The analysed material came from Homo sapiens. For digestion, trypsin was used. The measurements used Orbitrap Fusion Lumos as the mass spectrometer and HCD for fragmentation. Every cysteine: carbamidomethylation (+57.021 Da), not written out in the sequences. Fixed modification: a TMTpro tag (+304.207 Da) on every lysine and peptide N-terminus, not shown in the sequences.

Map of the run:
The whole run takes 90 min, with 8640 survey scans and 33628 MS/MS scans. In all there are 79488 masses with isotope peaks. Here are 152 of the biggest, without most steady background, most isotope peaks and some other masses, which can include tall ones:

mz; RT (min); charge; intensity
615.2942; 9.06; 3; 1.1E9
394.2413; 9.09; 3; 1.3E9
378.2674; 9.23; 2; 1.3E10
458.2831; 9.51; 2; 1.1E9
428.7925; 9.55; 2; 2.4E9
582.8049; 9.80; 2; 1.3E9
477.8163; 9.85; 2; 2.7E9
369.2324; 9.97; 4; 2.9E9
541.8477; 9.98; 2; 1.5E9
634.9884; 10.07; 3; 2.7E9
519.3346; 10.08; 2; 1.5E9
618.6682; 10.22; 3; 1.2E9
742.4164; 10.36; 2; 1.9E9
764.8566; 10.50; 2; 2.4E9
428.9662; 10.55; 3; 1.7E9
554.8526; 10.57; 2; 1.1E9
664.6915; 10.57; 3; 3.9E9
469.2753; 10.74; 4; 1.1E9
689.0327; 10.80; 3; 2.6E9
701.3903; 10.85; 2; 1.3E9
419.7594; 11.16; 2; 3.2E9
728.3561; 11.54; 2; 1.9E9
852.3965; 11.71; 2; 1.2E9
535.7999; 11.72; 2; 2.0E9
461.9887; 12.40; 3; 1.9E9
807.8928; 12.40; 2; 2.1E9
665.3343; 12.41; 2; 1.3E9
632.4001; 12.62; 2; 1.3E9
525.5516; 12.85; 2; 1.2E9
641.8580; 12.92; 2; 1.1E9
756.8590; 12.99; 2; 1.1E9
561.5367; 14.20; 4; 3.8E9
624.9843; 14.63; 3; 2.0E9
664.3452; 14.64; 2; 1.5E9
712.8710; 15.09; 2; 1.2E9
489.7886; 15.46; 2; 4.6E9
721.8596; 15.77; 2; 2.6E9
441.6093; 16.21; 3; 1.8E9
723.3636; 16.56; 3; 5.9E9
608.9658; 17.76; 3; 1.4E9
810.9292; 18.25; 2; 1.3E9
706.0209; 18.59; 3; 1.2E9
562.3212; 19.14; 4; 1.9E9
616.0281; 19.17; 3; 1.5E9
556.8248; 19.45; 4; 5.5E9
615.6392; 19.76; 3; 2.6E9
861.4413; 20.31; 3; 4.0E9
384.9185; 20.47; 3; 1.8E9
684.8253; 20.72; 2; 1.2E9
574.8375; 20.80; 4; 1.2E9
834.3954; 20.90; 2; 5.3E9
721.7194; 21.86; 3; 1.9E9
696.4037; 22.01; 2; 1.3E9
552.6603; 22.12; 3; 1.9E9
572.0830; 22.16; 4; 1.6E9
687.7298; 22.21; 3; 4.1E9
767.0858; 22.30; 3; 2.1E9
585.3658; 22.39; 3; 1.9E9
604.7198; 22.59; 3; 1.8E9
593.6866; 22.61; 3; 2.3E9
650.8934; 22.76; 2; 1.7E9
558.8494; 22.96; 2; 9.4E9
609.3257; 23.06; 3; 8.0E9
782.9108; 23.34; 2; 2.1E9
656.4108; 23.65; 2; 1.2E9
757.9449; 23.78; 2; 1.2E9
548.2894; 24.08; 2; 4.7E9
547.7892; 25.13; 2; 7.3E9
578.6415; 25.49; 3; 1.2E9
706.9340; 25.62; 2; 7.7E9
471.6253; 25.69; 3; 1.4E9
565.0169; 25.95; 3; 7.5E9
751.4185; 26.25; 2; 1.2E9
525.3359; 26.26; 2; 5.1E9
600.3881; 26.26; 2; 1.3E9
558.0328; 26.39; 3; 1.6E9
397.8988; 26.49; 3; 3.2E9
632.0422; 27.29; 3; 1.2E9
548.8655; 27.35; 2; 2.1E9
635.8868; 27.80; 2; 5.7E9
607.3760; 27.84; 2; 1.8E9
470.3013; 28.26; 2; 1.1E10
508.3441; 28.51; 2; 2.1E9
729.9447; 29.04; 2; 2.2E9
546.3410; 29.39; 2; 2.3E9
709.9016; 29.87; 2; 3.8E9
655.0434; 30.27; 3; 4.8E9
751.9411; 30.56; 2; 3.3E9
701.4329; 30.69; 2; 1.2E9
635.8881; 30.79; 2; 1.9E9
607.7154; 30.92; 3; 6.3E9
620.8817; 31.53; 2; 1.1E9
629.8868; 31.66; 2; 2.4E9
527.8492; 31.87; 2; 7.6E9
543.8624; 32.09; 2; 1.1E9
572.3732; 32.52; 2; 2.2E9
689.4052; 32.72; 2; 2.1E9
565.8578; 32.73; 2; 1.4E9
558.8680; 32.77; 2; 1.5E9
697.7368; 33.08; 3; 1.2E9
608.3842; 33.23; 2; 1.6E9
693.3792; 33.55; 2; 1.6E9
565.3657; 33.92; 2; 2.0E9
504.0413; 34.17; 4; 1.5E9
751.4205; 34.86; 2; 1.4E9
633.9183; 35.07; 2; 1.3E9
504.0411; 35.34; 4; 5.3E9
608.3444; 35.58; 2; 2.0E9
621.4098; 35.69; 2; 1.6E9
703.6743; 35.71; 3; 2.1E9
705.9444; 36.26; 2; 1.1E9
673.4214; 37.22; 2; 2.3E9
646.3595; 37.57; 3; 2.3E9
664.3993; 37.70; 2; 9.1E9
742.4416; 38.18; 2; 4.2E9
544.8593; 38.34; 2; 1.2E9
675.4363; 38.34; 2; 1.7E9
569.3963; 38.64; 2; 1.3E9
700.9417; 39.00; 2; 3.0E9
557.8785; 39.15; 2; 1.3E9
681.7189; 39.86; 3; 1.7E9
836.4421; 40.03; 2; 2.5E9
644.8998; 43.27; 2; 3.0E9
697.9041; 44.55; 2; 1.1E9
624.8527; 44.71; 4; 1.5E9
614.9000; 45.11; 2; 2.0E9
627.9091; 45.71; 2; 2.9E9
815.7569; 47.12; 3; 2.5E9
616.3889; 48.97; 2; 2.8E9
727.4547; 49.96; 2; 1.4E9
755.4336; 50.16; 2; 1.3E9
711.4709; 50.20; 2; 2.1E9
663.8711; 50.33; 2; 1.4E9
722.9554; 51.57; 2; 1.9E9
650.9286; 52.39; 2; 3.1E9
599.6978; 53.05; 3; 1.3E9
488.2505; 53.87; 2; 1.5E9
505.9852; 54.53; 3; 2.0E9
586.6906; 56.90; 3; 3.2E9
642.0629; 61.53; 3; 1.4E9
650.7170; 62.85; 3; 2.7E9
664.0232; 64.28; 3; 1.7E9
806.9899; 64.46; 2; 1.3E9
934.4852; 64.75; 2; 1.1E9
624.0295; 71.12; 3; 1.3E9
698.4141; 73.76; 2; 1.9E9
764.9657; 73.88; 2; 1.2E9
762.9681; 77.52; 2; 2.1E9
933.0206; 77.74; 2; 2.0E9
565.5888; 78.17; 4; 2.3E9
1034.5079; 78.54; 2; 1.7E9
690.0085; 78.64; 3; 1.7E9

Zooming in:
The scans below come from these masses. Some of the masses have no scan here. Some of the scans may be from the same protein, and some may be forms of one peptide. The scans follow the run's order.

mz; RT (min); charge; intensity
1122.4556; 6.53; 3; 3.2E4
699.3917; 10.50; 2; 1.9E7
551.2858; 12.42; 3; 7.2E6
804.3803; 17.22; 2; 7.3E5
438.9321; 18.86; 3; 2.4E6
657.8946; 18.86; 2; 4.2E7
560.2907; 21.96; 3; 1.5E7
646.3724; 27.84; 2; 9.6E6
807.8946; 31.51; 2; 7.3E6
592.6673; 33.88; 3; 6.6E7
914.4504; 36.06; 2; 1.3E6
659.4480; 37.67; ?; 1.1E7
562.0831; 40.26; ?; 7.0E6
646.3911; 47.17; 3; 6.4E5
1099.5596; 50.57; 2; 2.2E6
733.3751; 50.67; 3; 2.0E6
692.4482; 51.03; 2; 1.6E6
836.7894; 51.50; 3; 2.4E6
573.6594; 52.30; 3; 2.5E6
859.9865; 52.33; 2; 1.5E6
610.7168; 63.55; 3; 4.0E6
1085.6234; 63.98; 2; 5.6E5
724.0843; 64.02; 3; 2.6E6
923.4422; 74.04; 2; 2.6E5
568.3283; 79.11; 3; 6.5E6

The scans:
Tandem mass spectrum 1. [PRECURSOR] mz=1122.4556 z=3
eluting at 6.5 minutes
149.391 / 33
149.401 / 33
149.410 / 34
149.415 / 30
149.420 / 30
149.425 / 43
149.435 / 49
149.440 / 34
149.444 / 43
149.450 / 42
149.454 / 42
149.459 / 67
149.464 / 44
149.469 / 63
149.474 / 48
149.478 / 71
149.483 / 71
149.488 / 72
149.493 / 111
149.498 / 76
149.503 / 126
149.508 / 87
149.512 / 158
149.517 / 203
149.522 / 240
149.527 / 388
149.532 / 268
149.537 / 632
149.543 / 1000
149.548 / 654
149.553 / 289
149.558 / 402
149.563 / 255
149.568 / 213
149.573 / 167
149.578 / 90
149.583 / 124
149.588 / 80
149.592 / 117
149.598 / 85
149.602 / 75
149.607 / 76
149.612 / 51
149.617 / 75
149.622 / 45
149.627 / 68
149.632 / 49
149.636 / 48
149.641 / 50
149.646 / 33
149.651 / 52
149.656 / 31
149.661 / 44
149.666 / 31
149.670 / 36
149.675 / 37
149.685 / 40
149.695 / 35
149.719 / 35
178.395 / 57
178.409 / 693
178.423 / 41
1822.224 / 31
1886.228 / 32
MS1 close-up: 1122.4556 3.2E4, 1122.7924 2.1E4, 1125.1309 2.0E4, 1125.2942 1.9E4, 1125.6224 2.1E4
Interpretation: unidentified

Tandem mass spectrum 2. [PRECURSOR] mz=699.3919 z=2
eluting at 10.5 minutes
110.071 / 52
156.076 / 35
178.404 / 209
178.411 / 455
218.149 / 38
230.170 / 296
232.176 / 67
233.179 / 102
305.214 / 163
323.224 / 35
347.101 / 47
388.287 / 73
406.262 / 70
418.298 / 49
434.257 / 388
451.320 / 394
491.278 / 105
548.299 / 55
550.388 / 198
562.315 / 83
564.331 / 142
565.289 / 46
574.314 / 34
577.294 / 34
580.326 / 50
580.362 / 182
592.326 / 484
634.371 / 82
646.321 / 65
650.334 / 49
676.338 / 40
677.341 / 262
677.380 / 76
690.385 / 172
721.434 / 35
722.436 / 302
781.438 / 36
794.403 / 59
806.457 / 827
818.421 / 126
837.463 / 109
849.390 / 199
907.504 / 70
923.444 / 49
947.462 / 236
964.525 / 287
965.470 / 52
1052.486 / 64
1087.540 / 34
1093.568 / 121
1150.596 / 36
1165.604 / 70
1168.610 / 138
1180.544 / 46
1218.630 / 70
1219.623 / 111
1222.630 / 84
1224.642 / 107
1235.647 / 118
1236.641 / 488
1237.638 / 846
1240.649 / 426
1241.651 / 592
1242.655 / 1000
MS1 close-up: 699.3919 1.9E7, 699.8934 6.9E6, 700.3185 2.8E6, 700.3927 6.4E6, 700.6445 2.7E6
Interpretation: EGTPEEK
How sure: 95%
Alternative assignments: none
Source protein: Rab-like protein 3 (RABL3, Q5HYI8)
Fragment annotation: 451.320 -> y1, 580.362 -> y2, 806.457 -> y4, 907.504 -> y5, 964.525 -> y6, 434.257 -> b1, 491.278 -> b2, 592.326 -> b3, 818.421 -> b5, 947.462 -> b6, 574.314 -> b3-H2O, 406.262 -> a1, 564.331 -> a3, 690.385 -> precursor-H2O^2, 305.214 -> intact tag

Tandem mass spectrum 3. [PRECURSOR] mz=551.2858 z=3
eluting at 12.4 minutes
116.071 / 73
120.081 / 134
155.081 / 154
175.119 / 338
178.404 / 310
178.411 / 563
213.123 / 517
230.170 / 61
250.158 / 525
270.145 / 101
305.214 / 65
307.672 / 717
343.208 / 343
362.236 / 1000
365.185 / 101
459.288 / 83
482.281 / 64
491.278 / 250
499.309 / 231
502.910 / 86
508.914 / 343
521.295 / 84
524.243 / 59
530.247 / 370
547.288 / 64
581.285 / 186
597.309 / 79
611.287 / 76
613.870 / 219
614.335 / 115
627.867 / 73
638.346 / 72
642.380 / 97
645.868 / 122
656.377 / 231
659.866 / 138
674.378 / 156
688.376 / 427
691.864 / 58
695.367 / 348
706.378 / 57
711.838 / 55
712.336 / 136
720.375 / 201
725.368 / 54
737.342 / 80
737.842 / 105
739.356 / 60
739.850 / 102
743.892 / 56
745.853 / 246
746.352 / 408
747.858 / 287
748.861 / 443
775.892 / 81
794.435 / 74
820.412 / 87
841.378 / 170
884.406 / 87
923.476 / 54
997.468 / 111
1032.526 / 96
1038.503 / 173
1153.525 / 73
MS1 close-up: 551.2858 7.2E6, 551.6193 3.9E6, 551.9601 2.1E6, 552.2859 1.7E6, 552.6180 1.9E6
Interpretation: GEFGVEDDRPAR
How sure: 99%
Alternative assignments: none
Source protein: GRIP and coiled-coil domain-containing protein 1 (GCC1, Q96CN9)
Fragment annotation: 175.119 -> y1, 343.208 -> y3, 499.309 -> y4, 250.158 -> y4^2, 614.335 -> y5, 307.672 -> y5^2, 365.185 -> y6^2, 581.285 -> y10^2, 362.236 -> b1, 491.278 -> b2, 638.346 -> b3, 695.367 -> b4, 794.435 -> b5, 923.476 -> b6, 1038.503 -> b7, 1153.525 -> b8, 482.281 -> y4-NH3, 597.309 -> y5-NH3, 712.336 -> y6-NH3, 841.378 -> y7-NH3, 997.468 -> y9-NH3, 120.081 -> immonium F, 305.214 -> intact tag

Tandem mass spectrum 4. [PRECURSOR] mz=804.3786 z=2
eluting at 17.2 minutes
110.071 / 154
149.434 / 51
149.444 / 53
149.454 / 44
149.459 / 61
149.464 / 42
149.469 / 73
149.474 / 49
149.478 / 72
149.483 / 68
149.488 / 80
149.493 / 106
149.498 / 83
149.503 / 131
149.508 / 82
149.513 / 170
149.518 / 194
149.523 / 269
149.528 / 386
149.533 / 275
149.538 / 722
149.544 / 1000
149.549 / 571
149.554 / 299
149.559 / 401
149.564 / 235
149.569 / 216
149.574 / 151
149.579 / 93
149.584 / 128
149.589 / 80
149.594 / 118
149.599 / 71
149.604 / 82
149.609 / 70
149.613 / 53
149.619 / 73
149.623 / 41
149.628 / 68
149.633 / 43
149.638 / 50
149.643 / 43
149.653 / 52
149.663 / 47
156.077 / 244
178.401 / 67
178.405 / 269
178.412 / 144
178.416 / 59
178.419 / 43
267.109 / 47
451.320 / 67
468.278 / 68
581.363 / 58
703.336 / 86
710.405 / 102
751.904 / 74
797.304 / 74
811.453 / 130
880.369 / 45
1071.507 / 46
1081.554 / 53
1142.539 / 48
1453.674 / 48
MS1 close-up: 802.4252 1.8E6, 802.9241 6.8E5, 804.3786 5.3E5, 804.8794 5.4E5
Interpretation: YLETPGDENEH
How sure: 65%
Alternative assignments: none
Source protein: Amyloid-beta precursor protein (APP, P05067), if the peptide is right
Fragment annotation: 156.077 -> y1, 797.304 -> y7, 468.278 -> b1, 581.363 -> b2, 710.405 -> b3, 811.453 -> b4, 267.109 -> y2-H2O, 110.071 -> immonium H

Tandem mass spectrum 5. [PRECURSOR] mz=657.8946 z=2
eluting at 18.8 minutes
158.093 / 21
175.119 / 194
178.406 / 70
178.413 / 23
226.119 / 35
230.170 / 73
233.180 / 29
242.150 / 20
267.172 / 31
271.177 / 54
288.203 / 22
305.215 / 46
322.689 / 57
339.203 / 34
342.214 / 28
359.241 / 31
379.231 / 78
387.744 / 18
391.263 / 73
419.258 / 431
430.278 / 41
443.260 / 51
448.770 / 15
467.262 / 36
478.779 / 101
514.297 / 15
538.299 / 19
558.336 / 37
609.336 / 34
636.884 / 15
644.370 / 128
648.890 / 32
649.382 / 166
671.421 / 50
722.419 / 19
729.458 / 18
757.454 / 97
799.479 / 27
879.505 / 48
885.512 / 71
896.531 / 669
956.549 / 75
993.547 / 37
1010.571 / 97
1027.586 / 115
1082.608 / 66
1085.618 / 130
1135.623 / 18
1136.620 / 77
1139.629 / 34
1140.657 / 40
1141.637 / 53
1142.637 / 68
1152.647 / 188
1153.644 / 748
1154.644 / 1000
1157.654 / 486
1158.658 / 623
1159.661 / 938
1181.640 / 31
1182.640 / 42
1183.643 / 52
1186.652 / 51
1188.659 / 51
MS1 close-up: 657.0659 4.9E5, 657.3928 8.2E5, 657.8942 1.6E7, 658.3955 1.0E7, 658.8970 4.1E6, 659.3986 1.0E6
Interpretation: NPQLQAAIR
How sure: 99%
Alternative assignments: none
Source protein: 2-(3-amino-3-carboxypropyl)histidine synthase subunit 1 (DPH1, Q9BZG8)
Fragment annotation: 175.119 -> y1, 288.203 -> y2, 359.241 -> y3, 430.278 -> y4, 558.336 -> y5, 671.421 -> y6, 799.479 -> y7, 896.531 -> y8, 448.770 -> y8^2, 419.258 -> b1, 644.370 -> b3, 757.454 -> b4, 885.512 -> b5, 956.549 -> b6, 1027.586 -> b7, 158.093 -> y1-NH3, 271.177 -> y2-NH3, 342.214 -> y3-NH3, 879.505 -> y8-NH3, 391.263 -> a1, 729.458 -> a4, 648.890 -> precursor-H2O^2, 649.382 -> precursor-NH3^2, 339.203 -> internal-PQL, 467.262 -> internal-PQLQ, 538.299 -> internal-PQLQA, 609.336 -> internal-PQLQAA, 305.215 -> intact tag

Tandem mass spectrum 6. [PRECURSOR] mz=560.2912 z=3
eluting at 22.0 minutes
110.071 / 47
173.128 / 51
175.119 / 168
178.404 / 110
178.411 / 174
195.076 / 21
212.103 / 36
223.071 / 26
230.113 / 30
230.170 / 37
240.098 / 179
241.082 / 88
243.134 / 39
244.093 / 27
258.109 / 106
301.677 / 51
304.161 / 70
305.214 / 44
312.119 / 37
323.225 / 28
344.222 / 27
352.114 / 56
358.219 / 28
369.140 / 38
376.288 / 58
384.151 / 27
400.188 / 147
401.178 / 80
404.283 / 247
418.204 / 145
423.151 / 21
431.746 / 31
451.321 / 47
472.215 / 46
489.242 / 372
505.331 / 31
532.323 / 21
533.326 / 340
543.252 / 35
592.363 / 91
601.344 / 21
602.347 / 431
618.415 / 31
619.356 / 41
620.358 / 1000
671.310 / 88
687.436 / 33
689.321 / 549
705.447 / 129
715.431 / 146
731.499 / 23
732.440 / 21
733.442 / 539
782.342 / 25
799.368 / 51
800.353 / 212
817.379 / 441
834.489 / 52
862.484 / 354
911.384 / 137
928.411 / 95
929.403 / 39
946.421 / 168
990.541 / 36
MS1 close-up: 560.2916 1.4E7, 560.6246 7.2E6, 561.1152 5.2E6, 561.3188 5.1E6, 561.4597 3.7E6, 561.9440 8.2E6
Interpretation: VESLEQEAANER
How sure: 99%
Alternative assignments: none
Source protein: Amyloid-beta precursor protein (APP, P05067)
Fragment annotation: 175.119 -> y1, 304.161 -> y2, 418.204 -> y3, 489.242 -> y4, 689.321 -> y6, 817.379 -> y7, 946.421 -> y8, 404.283 -> b1, 533.326 -> b2, 620.358 -> b3, 733.442 -> b4, 862.484 -> b5, 990.541 -> b6, 401.178 -> y3-NH3, 472.215 -> y4-NH3, 543.252 -> y5-NH3, 671.310 -> y6-H2O, 799.368 -> y7-H2O, 800.353 -> y7-NH3, 928.411 -> y8-H2O, 929.403 -> y8-NH3, 602.347 -> b3-H2O, 715.431 -> b4-H2O, 376.288 -> a1, 505.331 -> a2, 592.363 -> a3, 705.447 -> a4, 834.489 -> a5, 230.113 -> internal-EQ-CO, 240.098 -> internal-EQ-H2O, 243.134 -> internal-LE, 244.093 -> internal-NE, 258.109 -> internal-EQ, 305.214 -> intact tag

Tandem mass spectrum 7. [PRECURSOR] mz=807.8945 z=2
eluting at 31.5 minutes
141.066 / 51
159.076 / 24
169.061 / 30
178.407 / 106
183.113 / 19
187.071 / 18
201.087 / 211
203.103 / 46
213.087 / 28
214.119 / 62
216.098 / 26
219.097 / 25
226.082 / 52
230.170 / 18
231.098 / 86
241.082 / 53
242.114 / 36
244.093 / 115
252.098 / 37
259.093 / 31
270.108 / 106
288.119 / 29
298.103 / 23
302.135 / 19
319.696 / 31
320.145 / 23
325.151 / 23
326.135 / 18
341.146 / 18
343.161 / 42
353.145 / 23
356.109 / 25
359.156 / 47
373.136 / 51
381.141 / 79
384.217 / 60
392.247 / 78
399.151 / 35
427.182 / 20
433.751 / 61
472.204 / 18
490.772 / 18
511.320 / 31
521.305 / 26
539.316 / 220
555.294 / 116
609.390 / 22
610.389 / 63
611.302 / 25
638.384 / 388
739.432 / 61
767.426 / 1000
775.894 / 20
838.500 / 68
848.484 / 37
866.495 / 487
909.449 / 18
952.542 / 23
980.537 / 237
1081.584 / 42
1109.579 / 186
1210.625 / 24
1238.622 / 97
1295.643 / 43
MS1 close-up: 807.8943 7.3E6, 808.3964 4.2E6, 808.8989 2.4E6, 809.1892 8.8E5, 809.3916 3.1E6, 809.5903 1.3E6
Interpretation: SFVEVNEEGTEA
How sure: 99%
Alternative assignments: none
Source protein: Serpin B6 (SERPINB6, P35237) (or a close relative)
Fragment annotation: 219.097 -> y2, 320.145 -> y3, 392.247 -> b1, 539.316 -> b2, 638.384 -> b3, 767.426 -> b4, 866.495 -> b5, 980.537 -> b6, 1109.579 -> b7, 1238.622 -> b8, 1295.643 -> b9, 201.087 -> y2-H2O, 302.135 -> y3-H2O, 359.156 -> y4-H2O, 521.305 -> b2-H2O, 848.484 -> b5-H2O, 511.320 -> a2, 610.389 -> a3, 739.432 -> a4, 838.500 -> a5, 952.542 -> a6, 1081.584 -> a7, 1210.625 -> a8, 141.066 -> internal-GT-H2O, 159.076 -> internal-GT, 169.061 -> internal-EG-H2O, 187.071 -> internal-EG, 203.103 -> internal-TE-CO, 213.087 -> internal-TE-H2O, 214.119 -> internal-VN, 216.098 -> internal-NE-CO, 226.082 -> internal-NE-H2O, 231.098 -> internal-TE, 241.082 -> internal-EE-H2O, 244.093 -> internal-NE, 259.093 -> internal-EE, 270.108 -> internal-EGT-H2O, 288.119 -> internal-EGT, 325.151 -> internal-EVN-H2O, 343.161 -> internal-EVN, 373.136 -> internal-NEE, 472.204 -> internal-EVNE

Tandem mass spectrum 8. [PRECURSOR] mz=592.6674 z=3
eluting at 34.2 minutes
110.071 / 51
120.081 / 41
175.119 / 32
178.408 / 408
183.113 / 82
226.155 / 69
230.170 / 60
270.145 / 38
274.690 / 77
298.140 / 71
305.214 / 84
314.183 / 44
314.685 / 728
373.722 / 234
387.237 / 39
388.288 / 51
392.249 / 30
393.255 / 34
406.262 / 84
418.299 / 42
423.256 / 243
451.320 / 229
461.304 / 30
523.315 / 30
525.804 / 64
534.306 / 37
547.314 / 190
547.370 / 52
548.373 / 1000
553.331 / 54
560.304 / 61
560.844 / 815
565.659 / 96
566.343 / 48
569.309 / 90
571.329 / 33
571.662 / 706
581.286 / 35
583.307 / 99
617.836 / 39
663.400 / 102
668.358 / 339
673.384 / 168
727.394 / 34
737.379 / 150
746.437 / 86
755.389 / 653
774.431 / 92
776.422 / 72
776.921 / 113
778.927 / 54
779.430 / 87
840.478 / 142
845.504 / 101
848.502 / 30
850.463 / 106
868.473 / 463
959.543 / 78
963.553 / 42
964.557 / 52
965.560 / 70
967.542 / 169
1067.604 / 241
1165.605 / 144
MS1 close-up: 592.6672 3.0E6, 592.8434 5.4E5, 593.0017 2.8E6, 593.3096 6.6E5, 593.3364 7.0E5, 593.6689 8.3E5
Interpretation: SSVMLLDQM(ox)K
How sure: 75%
Alternative assignments: none
Source protein: Protein Aster-B (GRAMD1B, Q3KR37), if the peptide is right
Fragment annotation: 451.320 -> y1, 1067.604 -> y6, 534.306 -> y6^2, 392.249 -> b1, 525.804 -> y6-NH3^2, 305.214 -> intact tag

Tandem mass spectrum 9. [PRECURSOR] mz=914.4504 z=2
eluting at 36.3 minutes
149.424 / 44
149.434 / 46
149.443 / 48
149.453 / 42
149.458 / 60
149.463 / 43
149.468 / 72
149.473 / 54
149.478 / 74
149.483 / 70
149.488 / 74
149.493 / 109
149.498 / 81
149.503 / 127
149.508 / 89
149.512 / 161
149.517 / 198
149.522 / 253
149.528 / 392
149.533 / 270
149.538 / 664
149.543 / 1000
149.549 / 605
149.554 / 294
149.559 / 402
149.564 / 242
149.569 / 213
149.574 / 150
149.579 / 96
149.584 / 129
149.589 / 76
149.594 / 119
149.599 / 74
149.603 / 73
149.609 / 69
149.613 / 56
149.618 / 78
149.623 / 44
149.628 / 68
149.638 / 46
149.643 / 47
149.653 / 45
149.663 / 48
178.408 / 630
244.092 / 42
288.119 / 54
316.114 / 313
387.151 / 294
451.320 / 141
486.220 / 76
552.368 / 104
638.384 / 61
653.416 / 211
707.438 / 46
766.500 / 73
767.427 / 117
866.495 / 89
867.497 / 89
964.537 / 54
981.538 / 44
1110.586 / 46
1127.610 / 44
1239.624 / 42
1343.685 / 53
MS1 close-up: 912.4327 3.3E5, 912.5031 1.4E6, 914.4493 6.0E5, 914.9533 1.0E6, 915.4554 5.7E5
Interpretation: SFVEVNEEGTEAAAA
How sure: 35%
Alternative assignments: none
Source protein: Serpin B6 (SERPINB6, P35237) (or a close relative), if the peptide is right
Fragment annotation: 638.384 -> b3, 767.427 -> b4, 866.495 -> b5, 867.497 -> b5 iso1

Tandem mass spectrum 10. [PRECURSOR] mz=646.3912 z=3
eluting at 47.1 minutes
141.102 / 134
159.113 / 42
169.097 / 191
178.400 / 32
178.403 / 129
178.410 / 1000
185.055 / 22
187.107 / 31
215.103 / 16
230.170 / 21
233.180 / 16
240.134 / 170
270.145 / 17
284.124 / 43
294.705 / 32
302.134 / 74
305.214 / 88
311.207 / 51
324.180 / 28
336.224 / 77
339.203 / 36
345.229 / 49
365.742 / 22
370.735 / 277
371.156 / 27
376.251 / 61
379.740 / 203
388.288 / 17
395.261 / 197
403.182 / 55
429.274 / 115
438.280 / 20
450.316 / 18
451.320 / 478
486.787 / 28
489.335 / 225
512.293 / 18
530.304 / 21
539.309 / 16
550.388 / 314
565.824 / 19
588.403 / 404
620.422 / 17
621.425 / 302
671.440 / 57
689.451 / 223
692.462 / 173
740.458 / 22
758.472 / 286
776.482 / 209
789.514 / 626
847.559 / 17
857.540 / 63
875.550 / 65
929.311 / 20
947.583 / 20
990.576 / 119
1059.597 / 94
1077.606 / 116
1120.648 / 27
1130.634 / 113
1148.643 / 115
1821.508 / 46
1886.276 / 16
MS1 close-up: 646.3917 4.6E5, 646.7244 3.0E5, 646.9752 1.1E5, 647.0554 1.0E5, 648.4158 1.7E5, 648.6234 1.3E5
Interpretation: ALVTSVDSAPAAVK
How sure: 99%
Alternative assignments: none
Source protein: RAD51-associated protein 1 (RAD51AP1, Q96B01)
Fragment annotation: 451.320 -> y1, 550.388 -> y2, 621.425 -> y3, 692.462 -> y4, 789.514 -> y5, 395.261 -> y5^2, 947.583 -> y7, 376.251 -> b1, 489.335 -> b2, 588.403 -> b3, 689.451 -> b4, 776.482 -> b5, 875.550 -> b6, 990.576 -> b7, 1077.606 -> b8, 1148.643 -> b9, 671.440 -> b4-H2O, 758.472 -> b5-H2O, 857.540 -> b6-H2O, 1059.597 -> b8-H2O, 1130.634 -> b9-H2O, 847.559 -> a6, 1120.648 -> a9, 141.102 -> internal-AP-CO, 159.113 -> internal-SV-CO, 169.097 -> internal-AP, 187.107 -> internal-SV, 215.103 -> internal-VD, 240.134 -> internal-APA, 284.124 -> internal-SVD-H2O, 302.134 -> internal-SVD, 339.203 -> internal-PAAV, 371.156 -> internal-DSAP, 403.182 -> internal-TSVD, 305.214 -> intact tag

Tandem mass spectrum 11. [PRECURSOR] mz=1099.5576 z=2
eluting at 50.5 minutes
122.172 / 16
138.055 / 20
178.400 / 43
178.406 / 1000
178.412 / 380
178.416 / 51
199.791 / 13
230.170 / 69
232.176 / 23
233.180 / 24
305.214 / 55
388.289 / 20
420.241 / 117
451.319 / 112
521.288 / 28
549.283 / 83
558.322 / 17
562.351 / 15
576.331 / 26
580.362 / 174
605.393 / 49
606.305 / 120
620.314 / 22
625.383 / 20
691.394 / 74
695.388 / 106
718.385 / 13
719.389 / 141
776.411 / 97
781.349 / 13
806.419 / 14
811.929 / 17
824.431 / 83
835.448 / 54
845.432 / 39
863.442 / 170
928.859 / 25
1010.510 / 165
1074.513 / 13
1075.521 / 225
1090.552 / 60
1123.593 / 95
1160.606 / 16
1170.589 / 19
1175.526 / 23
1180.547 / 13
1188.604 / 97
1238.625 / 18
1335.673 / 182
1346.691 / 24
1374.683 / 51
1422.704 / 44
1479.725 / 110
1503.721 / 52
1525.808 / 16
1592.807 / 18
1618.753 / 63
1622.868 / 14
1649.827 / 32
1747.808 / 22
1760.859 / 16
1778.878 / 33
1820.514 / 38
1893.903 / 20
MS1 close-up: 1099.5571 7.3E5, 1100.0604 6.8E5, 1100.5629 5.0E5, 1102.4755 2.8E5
Interpretation: DEGIGSPDIWEDEK
How sure: 99%
Alternative assignments: none
Source protein: Transcription factor AP-4 (TFAP4, Q01664)
Fragment annotation: 451.319 -> y1, 580.362 -> y2, 695.388 -> y3, 824.431 -> y4, 1010.510 -> y5, 1123.593 -> y6, 1238.625 -> y7, 1335.673 -> y8, 1422.704 -> y9, 1479.725 -> y10, 1592.807 -> y11, 1649.827 -> y12, 1778.878 -> y13, 420.241 -> b1, 549.283 -> b2, 606.305 -> b3, 719.389 -> b4, 776.411 -> b5, 863.442 -> b6, 1075.521 -> b8, 1188.604 -> b9, 1374.683 -> b10, 1503.721 -> b11, 1618.753 -> b12, 1747.808 -> b13, 562.351 -> y2-H2O, 806.419 -> y4-H2O, 1760.859 -> y13-H2O, 845.432 -> b6-H2O, 1170.589 -> b9-H2O, 521.288 -> a2, 691.394 -> a4, 835.448 -> a6, 1160.606 -> a9, 1346.691 -> a10, 1090.552 -> precursor-H2O^2, 305.214 -> intact tag

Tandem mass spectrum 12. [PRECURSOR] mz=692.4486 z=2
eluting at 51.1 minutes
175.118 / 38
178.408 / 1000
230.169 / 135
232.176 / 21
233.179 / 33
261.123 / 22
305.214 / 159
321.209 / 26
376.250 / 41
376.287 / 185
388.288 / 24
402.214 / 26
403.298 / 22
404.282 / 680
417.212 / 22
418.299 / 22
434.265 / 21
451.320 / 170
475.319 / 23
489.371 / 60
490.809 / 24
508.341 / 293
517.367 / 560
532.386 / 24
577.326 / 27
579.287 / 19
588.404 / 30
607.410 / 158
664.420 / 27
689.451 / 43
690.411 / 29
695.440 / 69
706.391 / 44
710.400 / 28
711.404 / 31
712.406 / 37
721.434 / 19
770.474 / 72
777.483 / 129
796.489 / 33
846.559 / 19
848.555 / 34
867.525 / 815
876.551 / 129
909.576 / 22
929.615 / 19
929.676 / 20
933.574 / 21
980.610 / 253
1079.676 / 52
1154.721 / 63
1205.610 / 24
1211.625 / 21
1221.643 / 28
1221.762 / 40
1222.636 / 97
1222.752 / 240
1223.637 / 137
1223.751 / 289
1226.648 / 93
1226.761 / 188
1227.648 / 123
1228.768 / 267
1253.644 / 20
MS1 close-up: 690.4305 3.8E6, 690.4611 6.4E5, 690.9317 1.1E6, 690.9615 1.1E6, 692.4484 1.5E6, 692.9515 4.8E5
Interpretation: VLPYVGK
How sure: 99%
Alternative assignments: none
Source protein: Serpin B6 (SERPINB6, P35237)
Fragment annotation: 451.320 -> y1, 508.341 -> y2, 607.410 -> y3, 770.474 -> y4, 867.525 -> y5, 434.265 -> y5^2, 980.610 -> y6, 490.809 -> y6^2, 404.282 -> b1, 517.367 -> b2, 777.483 -> b4, 876.551 -> b5, 933.574 -> b6, 376.287 -> a1, 489.371 -> a2, 848.555 -> a5, 261.123 -> internal-PY, 417.212 -> internal-PYVG, 305.214 -> intact tag

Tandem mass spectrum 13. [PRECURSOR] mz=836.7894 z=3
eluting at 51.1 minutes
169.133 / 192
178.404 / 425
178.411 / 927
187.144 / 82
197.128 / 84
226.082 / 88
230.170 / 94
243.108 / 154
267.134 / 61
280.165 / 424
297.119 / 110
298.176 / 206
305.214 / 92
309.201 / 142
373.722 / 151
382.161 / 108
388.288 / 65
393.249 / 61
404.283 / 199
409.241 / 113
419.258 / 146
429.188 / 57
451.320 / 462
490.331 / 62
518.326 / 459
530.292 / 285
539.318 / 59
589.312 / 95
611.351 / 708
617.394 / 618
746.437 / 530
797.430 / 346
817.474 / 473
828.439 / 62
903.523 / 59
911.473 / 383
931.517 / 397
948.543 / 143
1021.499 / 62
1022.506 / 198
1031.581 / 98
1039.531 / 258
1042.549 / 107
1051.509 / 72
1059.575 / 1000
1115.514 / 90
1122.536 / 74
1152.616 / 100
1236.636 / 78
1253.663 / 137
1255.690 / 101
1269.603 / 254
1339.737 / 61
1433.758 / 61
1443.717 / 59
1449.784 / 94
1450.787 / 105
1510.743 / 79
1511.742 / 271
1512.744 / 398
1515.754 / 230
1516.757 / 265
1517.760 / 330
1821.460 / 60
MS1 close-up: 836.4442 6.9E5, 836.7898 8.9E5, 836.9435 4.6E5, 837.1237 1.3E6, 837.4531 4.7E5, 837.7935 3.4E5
Interpretation: NVVEANQPVTIQNWCK
How sure: 99%
Alternative assignments: none
Source protein: Amyloid-beta precursor protein (APP, P05067)
Fragment annotation: 451.320 -> y1, 611.351 -> y2, 797.430 -> y3, 911.473 -> y4, 1039.531 -> y5, 1152.616 -> y6, 1253.663 -> y7, 1449.784 -> y9, 419.258 -> b1, 518.326 -> b2, 617.394 -> b3, 746.437 -> b4, 817.474 -> b5, 931.517 -> b6, 1059.575 -> b7, 1255.690 -> b9, 1022.506 -> y5-NH3, 1236.636 -> y7-NH3, 1042.549 -> b7-NH3, 490.331 -> a2, 903.523 -> a6, 1031.581 -> a7, 169.133 -> internal-PV-CO, 197.128 -> internal-PV, 243.108 -> internal-NQ, 280.165 -> internal-PVT-H2O, 298.176 -> internal-PVT, 429.188 -> internal-QNW, 539.318 -> internal-PVTIQ, 305.214 -> intact tag, 1450.787 -> y9 iso1

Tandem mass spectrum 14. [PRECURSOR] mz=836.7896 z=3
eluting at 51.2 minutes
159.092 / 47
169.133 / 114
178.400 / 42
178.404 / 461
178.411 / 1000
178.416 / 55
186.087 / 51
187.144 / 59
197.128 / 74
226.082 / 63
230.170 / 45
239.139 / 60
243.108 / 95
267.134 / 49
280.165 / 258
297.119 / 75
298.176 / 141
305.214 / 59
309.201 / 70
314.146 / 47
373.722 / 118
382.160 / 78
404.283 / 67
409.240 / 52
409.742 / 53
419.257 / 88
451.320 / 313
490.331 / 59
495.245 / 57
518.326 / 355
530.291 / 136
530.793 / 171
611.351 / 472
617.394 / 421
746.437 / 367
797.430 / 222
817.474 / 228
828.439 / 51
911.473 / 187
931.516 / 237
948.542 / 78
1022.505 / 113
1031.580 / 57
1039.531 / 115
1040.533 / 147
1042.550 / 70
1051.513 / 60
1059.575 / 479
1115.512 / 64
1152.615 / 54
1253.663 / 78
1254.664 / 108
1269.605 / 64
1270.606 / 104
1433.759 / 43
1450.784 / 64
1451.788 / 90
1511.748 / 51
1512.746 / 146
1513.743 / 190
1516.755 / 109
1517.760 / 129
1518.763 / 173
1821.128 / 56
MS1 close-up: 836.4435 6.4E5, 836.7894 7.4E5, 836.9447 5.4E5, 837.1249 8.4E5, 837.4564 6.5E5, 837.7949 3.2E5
Same precursor as scan 13 and at about the same time. Recurring here: that scan's b7, y1, y2, y3, y4, y5, y6 and y7.
Interpretation: NVVEANQPVTIQNWCK
How sure: 99%
Alternative assignments: none
Source protein: Amyloid-beta precursor protein (APP, P05067)
Fragment annotation: 451.320 -> y1, 611.351 -> y2, 797.430 -> y3, 911.473 -> y4, 1039.531 -> y5, 1152.615 -> y6, 1253.663 -> y7, 419.257 -> b1, 518.326 -> b2, 617.394 -> b3, 746.437 -> b4, 817.474 -> b5, 931.516 -> b6, 1059.575 -> b7, 1022.505 -> y5-NH3, 1042.550 -> b7-NH3, 490.331 -> a2, 1031.580 -> a7, 169.133 -> internal-PV-CO, 186.087 -> internal-AN, 197.128 -> internal-PV, 243.108 -> internal-NQ, 280.165 -> internal-PVT-H2O, 298.176 -> internal-PVT, 314.146 -> internal-ANQ, 159.092 -> immonium W, 305.214 -> intact tag, 1040.533 -> y5 iso1, 1254.664 -> y7 iso1

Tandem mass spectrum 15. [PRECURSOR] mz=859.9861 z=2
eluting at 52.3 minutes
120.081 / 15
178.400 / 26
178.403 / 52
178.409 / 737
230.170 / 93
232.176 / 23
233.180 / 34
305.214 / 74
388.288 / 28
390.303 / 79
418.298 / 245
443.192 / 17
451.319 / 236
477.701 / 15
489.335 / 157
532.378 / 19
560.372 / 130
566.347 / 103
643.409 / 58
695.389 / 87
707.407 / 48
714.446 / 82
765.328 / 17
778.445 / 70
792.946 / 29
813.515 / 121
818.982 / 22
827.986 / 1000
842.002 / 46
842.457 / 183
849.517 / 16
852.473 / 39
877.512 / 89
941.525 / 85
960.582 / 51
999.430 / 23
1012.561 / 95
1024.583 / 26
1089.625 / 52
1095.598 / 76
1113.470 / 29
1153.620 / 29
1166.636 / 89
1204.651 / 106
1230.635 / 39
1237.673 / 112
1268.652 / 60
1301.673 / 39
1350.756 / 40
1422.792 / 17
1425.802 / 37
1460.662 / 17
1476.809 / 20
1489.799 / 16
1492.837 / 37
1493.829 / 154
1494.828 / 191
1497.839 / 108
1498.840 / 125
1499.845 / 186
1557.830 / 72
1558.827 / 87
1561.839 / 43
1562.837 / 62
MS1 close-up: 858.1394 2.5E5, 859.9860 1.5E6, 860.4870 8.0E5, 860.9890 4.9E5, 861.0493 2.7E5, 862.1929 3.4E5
Interpretation: LAAM(ox)AVFEDK
How sure: 99%
Alternative assignments: none
Source protein: Proteasome subunit beta type-7 (PSMB7, Q99436)
Fragment annotation: 451.319 -> y1, 566.347 -> y2, 695.389 -> y3, 842.457 -> y4, 941.525 -> y5, 1012.561 -> y6, 1230.635 -> y8, 1301.673 -> y9, 418.298 -> b1, 489.335 -> b2, 560.372 -> b3, 707.407 -> b4, 778.445 -> b5, 877.512 -> b6, 1024.583 -> b7, 1153.620 -> b8, 1268.652 -> b9, 1095.598 -> y7-CH4SO, 1166.636 -> y8-CH4SO, 1237.673 -> y9-CH4SO, 643.409 -> b4-CH4SO, 714.446 -> b5-CH4SO, 813.515 -> b6-CH4SO, 960.582 -> b7-CH4SO, 1089.625 -> b8-CH4SO, 1204.651 -> b9-CH4SO, 390.303 -> a1, 532.378 -> a3, 849.517 -> a6, 827.986 -> precursor-CH4SO^2, 120.081 -> immonium F, 305.214 -> intact tag

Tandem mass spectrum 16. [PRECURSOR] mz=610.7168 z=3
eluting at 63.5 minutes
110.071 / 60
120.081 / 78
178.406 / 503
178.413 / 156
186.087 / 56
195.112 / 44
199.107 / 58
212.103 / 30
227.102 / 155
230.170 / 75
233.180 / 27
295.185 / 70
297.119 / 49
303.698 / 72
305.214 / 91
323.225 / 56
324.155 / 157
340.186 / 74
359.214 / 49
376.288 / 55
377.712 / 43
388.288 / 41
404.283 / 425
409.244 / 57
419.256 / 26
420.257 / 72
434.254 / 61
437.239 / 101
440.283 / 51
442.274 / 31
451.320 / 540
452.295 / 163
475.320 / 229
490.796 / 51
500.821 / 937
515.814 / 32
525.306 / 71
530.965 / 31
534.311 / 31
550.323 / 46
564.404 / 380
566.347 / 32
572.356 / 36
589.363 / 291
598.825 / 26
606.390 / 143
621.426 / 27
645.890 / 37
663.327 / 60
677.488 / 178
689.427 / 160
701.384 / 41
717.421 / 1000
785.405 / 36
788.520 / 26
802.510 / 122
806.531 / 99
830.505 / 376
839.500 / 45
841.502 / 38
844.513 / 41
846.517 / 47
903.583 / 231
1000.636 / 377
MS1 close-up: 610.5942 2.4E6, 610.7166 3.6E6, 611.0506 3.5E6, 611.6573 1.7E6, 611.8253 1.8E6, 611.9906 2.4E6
Interpretation: VANQIPPEILK
How sure: 99%
Alternative assignments: none
Source protein: 2-(3-amino-3-carboxypropyl)histidine synthase subunit 1 (DPH1, Q9BZG8)
Fragment annotation: 451.320 -> y1, 564.404 -> y2, 677.488 -> y3, 806.531 -> y4, 903.583 -> y5, 452.295 -> y5^2, 1000.636 -> y6, 500.821 -> y6^2, 404.283 -> b1, 475.320 -> b2, 589.363 -> b3, 717.421 -> b4, 830.505 -> b5, 788.520 -> y4-H2O, 376.288 -> a1, 689.427 -> a4, 802.510 -> a5, 186.087 -> internal-AN, 195.112 -> internal-PP, 199.107 -> internal-PE-CO, 227.102 -> internal-PE, 324.155 -> internal-PPE, 340.186 -> internal-PEI, 437.239 -> internal-IPPE, 550.323 -> internal-PPEIL, 305.214 -> intact tag

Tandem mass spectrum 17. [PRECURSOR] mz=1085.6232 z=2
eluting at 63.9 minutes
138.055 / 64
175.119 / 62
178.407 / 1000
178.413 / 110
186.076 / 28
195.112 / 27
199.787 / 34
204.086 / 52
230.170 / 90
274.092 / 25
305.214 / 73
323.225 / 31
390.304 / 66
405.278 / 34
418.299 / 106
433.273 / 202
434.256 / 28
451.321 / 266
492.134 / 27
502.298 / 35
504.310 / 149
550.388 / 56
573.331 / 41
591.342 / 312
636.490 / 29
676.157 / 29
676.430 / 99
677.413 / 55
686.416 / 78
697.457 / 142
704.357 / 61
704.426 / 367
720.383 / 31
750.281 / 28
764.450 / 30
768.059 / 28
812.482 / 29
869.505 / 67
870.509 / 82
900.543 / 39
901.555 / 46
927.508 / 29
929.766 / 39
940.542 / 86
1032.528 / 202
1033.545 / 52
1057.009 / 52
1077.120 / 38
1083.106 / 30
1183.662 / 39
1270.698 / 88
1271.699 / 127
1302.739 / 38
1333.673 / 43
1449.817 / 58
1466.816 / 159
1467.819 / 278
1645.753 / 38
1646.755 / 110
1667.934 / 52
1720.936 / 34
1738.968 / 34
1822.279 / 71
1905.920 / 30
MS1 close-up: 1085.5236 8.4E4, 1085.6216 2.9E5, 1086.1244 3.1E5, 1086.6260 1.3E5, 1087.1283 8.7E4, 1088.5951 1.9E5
Interpretation: QASLPVSGSVAGDFVK
How sure: 99%
Alternative assignments: none
Source protein: Serine/threonine-protein kinase WNK2 (WNK2, Q9Y3S1)
Fragment annotation: 451.321 -> y1, 550.388 -> y2, 697.457 -> y3, 812.482 -> y4, 869.505 -> y5, 940.542 -> y6, 1183.662 -> y9, 1270.698 -> y10, 1466.816 -> y12, 433.273 -> b1, 504.310 -> b2, 591.342 -> b3, 704.426 -> b4, 900.543 -> b6, 1720.936 -> y15-NH3, 573.331 -> b3-H2O, 686.416 -> b4-H2O, 405.278 -> a1, 676.430 -> a4, 305.214 -> intact tag, 1271.699 -> y10 iso1, 1467.819 -> y12 iso1

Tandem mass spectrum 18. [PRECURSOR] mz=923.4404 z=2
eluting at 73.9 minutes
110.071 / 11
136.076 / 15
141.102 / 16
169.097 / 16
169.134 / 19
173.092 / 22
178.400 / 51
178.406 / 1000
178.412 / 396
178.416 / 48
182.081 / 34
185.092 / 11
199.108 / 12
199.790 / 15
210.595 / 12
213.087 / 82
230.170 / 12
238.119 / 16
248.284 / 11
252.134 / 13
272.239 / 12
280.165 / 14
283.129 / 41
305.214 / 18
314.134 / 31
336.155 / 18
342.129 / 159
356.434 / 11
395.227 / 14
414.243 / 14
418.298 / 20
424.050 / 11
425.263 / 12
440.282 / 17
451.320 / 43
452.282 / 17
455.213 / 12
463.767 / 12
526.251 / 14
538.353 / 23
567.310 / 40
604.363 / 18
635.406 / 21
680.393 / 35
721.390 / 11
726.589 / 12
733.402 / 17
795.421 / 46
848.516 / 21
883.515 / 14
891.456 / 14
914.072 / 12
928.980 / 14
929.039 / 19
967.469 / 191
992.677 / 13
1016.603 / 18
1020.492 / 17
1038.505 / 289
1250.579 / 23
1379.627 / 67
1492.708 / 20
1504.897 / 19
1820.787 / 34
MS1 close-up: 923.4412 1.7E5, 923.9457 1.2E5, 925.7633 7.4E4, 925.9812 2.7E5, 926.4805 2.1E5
Interpretation: FDLDGDAPDEIATY
How sure: 99%
Alternative assignments: none
Source protein: Serine/threonine-protein kinase WNK2 (WNK2, Q9Y3S1)
Fragment annotation: 182.081 -> y1, 283.129 -> y2, 452.282 -> b1, 567.310 -> b2, 680.393 -> b3, 795.421 -> b4, 967.469 -> b6, 1038.505 -> b7, 1250.579 -> b9, 1379.627 -> b10, 1492.708 -> b11, 336.155 -> y3-H2O, 1020.492 -> b7-H2O, 342.129 -> internal-PDE, 455.213 -> internal-PDEI, 526.251 -> internal-PDEIA, 136.076 -> immonium Y, 305.214 -> intact tag

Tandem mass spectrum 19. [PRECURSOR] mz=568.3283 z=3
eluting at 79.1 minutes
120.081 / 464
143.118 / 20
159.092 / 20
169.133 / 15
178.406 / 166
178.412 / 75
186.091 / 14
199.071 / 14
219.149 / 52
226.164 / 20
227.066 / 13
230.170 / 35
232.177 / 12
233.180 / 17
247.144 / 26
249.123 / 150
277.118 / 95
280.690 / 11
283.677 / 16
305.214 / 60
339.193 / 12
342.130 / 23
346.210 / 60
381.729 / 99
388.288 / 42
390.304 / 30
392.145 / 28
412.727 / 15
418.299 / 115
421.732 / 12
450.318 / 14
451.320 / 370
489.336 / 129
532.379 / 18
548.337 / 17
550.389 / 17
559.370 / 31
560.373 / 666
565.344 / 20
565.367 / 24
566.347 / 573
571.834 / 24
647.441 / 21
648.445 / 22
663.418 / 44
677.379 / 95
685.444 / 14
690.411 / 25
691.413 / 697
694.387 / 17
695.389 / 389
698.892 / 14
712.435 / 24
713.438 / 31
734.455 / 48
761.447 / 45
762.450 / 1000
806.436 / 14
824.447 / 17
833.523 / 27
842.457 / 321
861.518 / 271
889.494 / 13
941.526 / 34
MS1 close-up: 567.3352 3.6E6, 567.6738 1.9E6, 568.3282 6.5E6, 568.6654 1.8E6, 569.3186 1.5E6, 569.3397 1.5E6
Relative to scan 15, the neutral mass is about 15.99 Da lighter. Recurring here: that scan's b1, b2, b3, y1, y2, y3, y4 and y5. Shifted by that mass: that scan's b4 to 691.413, b5 to 762.450, b6 to 861.518.
Interpretation: LAAMAVFEDK
How sure: 99%
Alternative assignments: none
Source protein: Proteasome subunit beta type-7 (PSMB7, Q99436)
Fragment annotation: 451.320 -> y1, 226.164 -> y1^2, 566.347 -> y2, 283.677 -> y2^2, 695.389 -> y3, 842.457 -> y4, 421.732 -> y4^2, 941.526 -> y5, 418.299 -> b1, 489.336 -> b2, 560.373 -> b3, 691.413 -> b4, 762.450 -> b5, 861.518 -> b6, 548.337 -> y2-H2O, 677.379 -> y3-H2O, 339.193 -> y3-H2O^2, 824.447 -> y4-H2O, 412.727 -> y4-H2O^2, 390.304 -> a1, 532.379 -> a3, 663.418 -> a4, 734.455 -> a5, 833.523 -> a6, 219.149 -> internal-VF-CO, 247.144 -> internal-VF, 249.123 -> internal-FE-CO, 277.118 -> internal-FE, 392.145 -> internal-FED, 120.081 -> immonium F, 305.214 -> intact tag

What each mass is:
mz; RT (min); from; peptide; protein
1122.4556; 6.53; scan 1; unknown; -
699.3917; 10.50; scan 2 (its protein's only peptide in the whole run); EGTPEEK; RABL3 (rests on one peptide)
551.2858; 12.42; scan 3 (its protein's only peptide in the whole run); GEFGVEDDRPAR; GCC1 (rests on one peptide)
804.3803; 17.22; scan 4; YLETPGDENEH (uncertain); APP, if the peptide is right
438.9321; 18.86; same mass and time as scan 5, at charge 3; NPQLQAAIR; DPH1
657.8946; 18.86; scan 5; NPQLQAAIR; DPH1
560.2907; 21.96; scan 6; VESLEQEAANER; APP
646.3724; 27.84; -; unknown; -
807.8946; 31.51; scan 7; SFVEVNEEGTEA; SERPINB6 (or a close relative)
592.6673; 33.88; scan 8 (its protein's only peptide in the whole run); SSVMLLDQM(ox)K (uncertain); GRAMD1B, if the peptide is right (rests on one peptide)
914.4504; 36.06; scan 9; SFVEVNEEGTEAAAA (only a guess); SERPINB6 (or a close relative), if the peptide is right
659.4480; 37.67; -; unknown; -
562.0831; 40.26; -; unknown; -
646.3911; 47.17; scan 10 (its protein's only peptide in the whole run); ALVTSVDSAPAAVK; RAD51AP1 (rests on one peptide)
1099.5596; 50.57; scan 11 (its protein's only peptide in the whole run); DEGIGSPDIWEDEK; TFAP4 (rests on one peptide)
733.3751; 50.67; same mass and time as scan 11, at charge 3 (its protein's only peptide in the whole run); DEGIGSPDIWEDEK; TFAP4 (rests on one peptide)
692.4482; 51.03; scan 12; VLPYVGK; SERPINB6
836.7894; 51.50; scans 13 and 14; NVVEANQPVTIQNWCK; APP
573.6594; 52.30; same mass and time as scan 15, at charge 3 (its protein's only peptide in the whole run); LAAM(ox)AVFEDK; PSMB7 (rests on one peptide)
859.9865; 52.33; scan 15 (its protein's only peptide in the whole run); LAAM(ox)AVFEDK; PSMB7 (rests on one peptide)
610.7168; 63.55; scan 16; VANQIPPEILK; DPH1
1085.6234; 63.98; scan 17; QASLPVSGSVAGDFVK; WNK2
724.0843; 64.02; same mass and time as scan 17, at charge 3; QASLPVSGSVAGDFVK; WNK2
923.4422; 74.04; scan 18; FDLDGDAPDEIATY; WNK2
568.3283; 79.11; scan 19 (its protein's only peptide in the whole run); LAAMAVFEDK; PSMB7 (rests on one peptide)

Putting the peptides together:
- Scans 5 and 16: 2 peptides of 2-(3-amino-3-carboxypropyl)histidine synthase subunit 1 (DPH1, Q9BZG8). These scans cover residues 28-47 of its 438 residues.
- Scans 6, 13 and 14: 2 peptides of Amyloid-beta precursor protein (APP, P05067). These scans cover residues 84-99 and 439-450 of its 770 residues. Scan 4 may belong here too.
- Scans 7 and 12: 2 peptides of Serpin B6 (SERPINB6, P35237). These scans cover residues 220-226 and 319-330 of its 376 residues. 1 of the peptides could also come from a close relative. Scan 9 may belong here too.
- Scans 17 and 18: 2 peptides of Serine/threonine-protein kinase WNK2 (WNK2, Q9Y3S1). These scans cover residues 1218-1231 and 1860-1875 of its 2297 residues.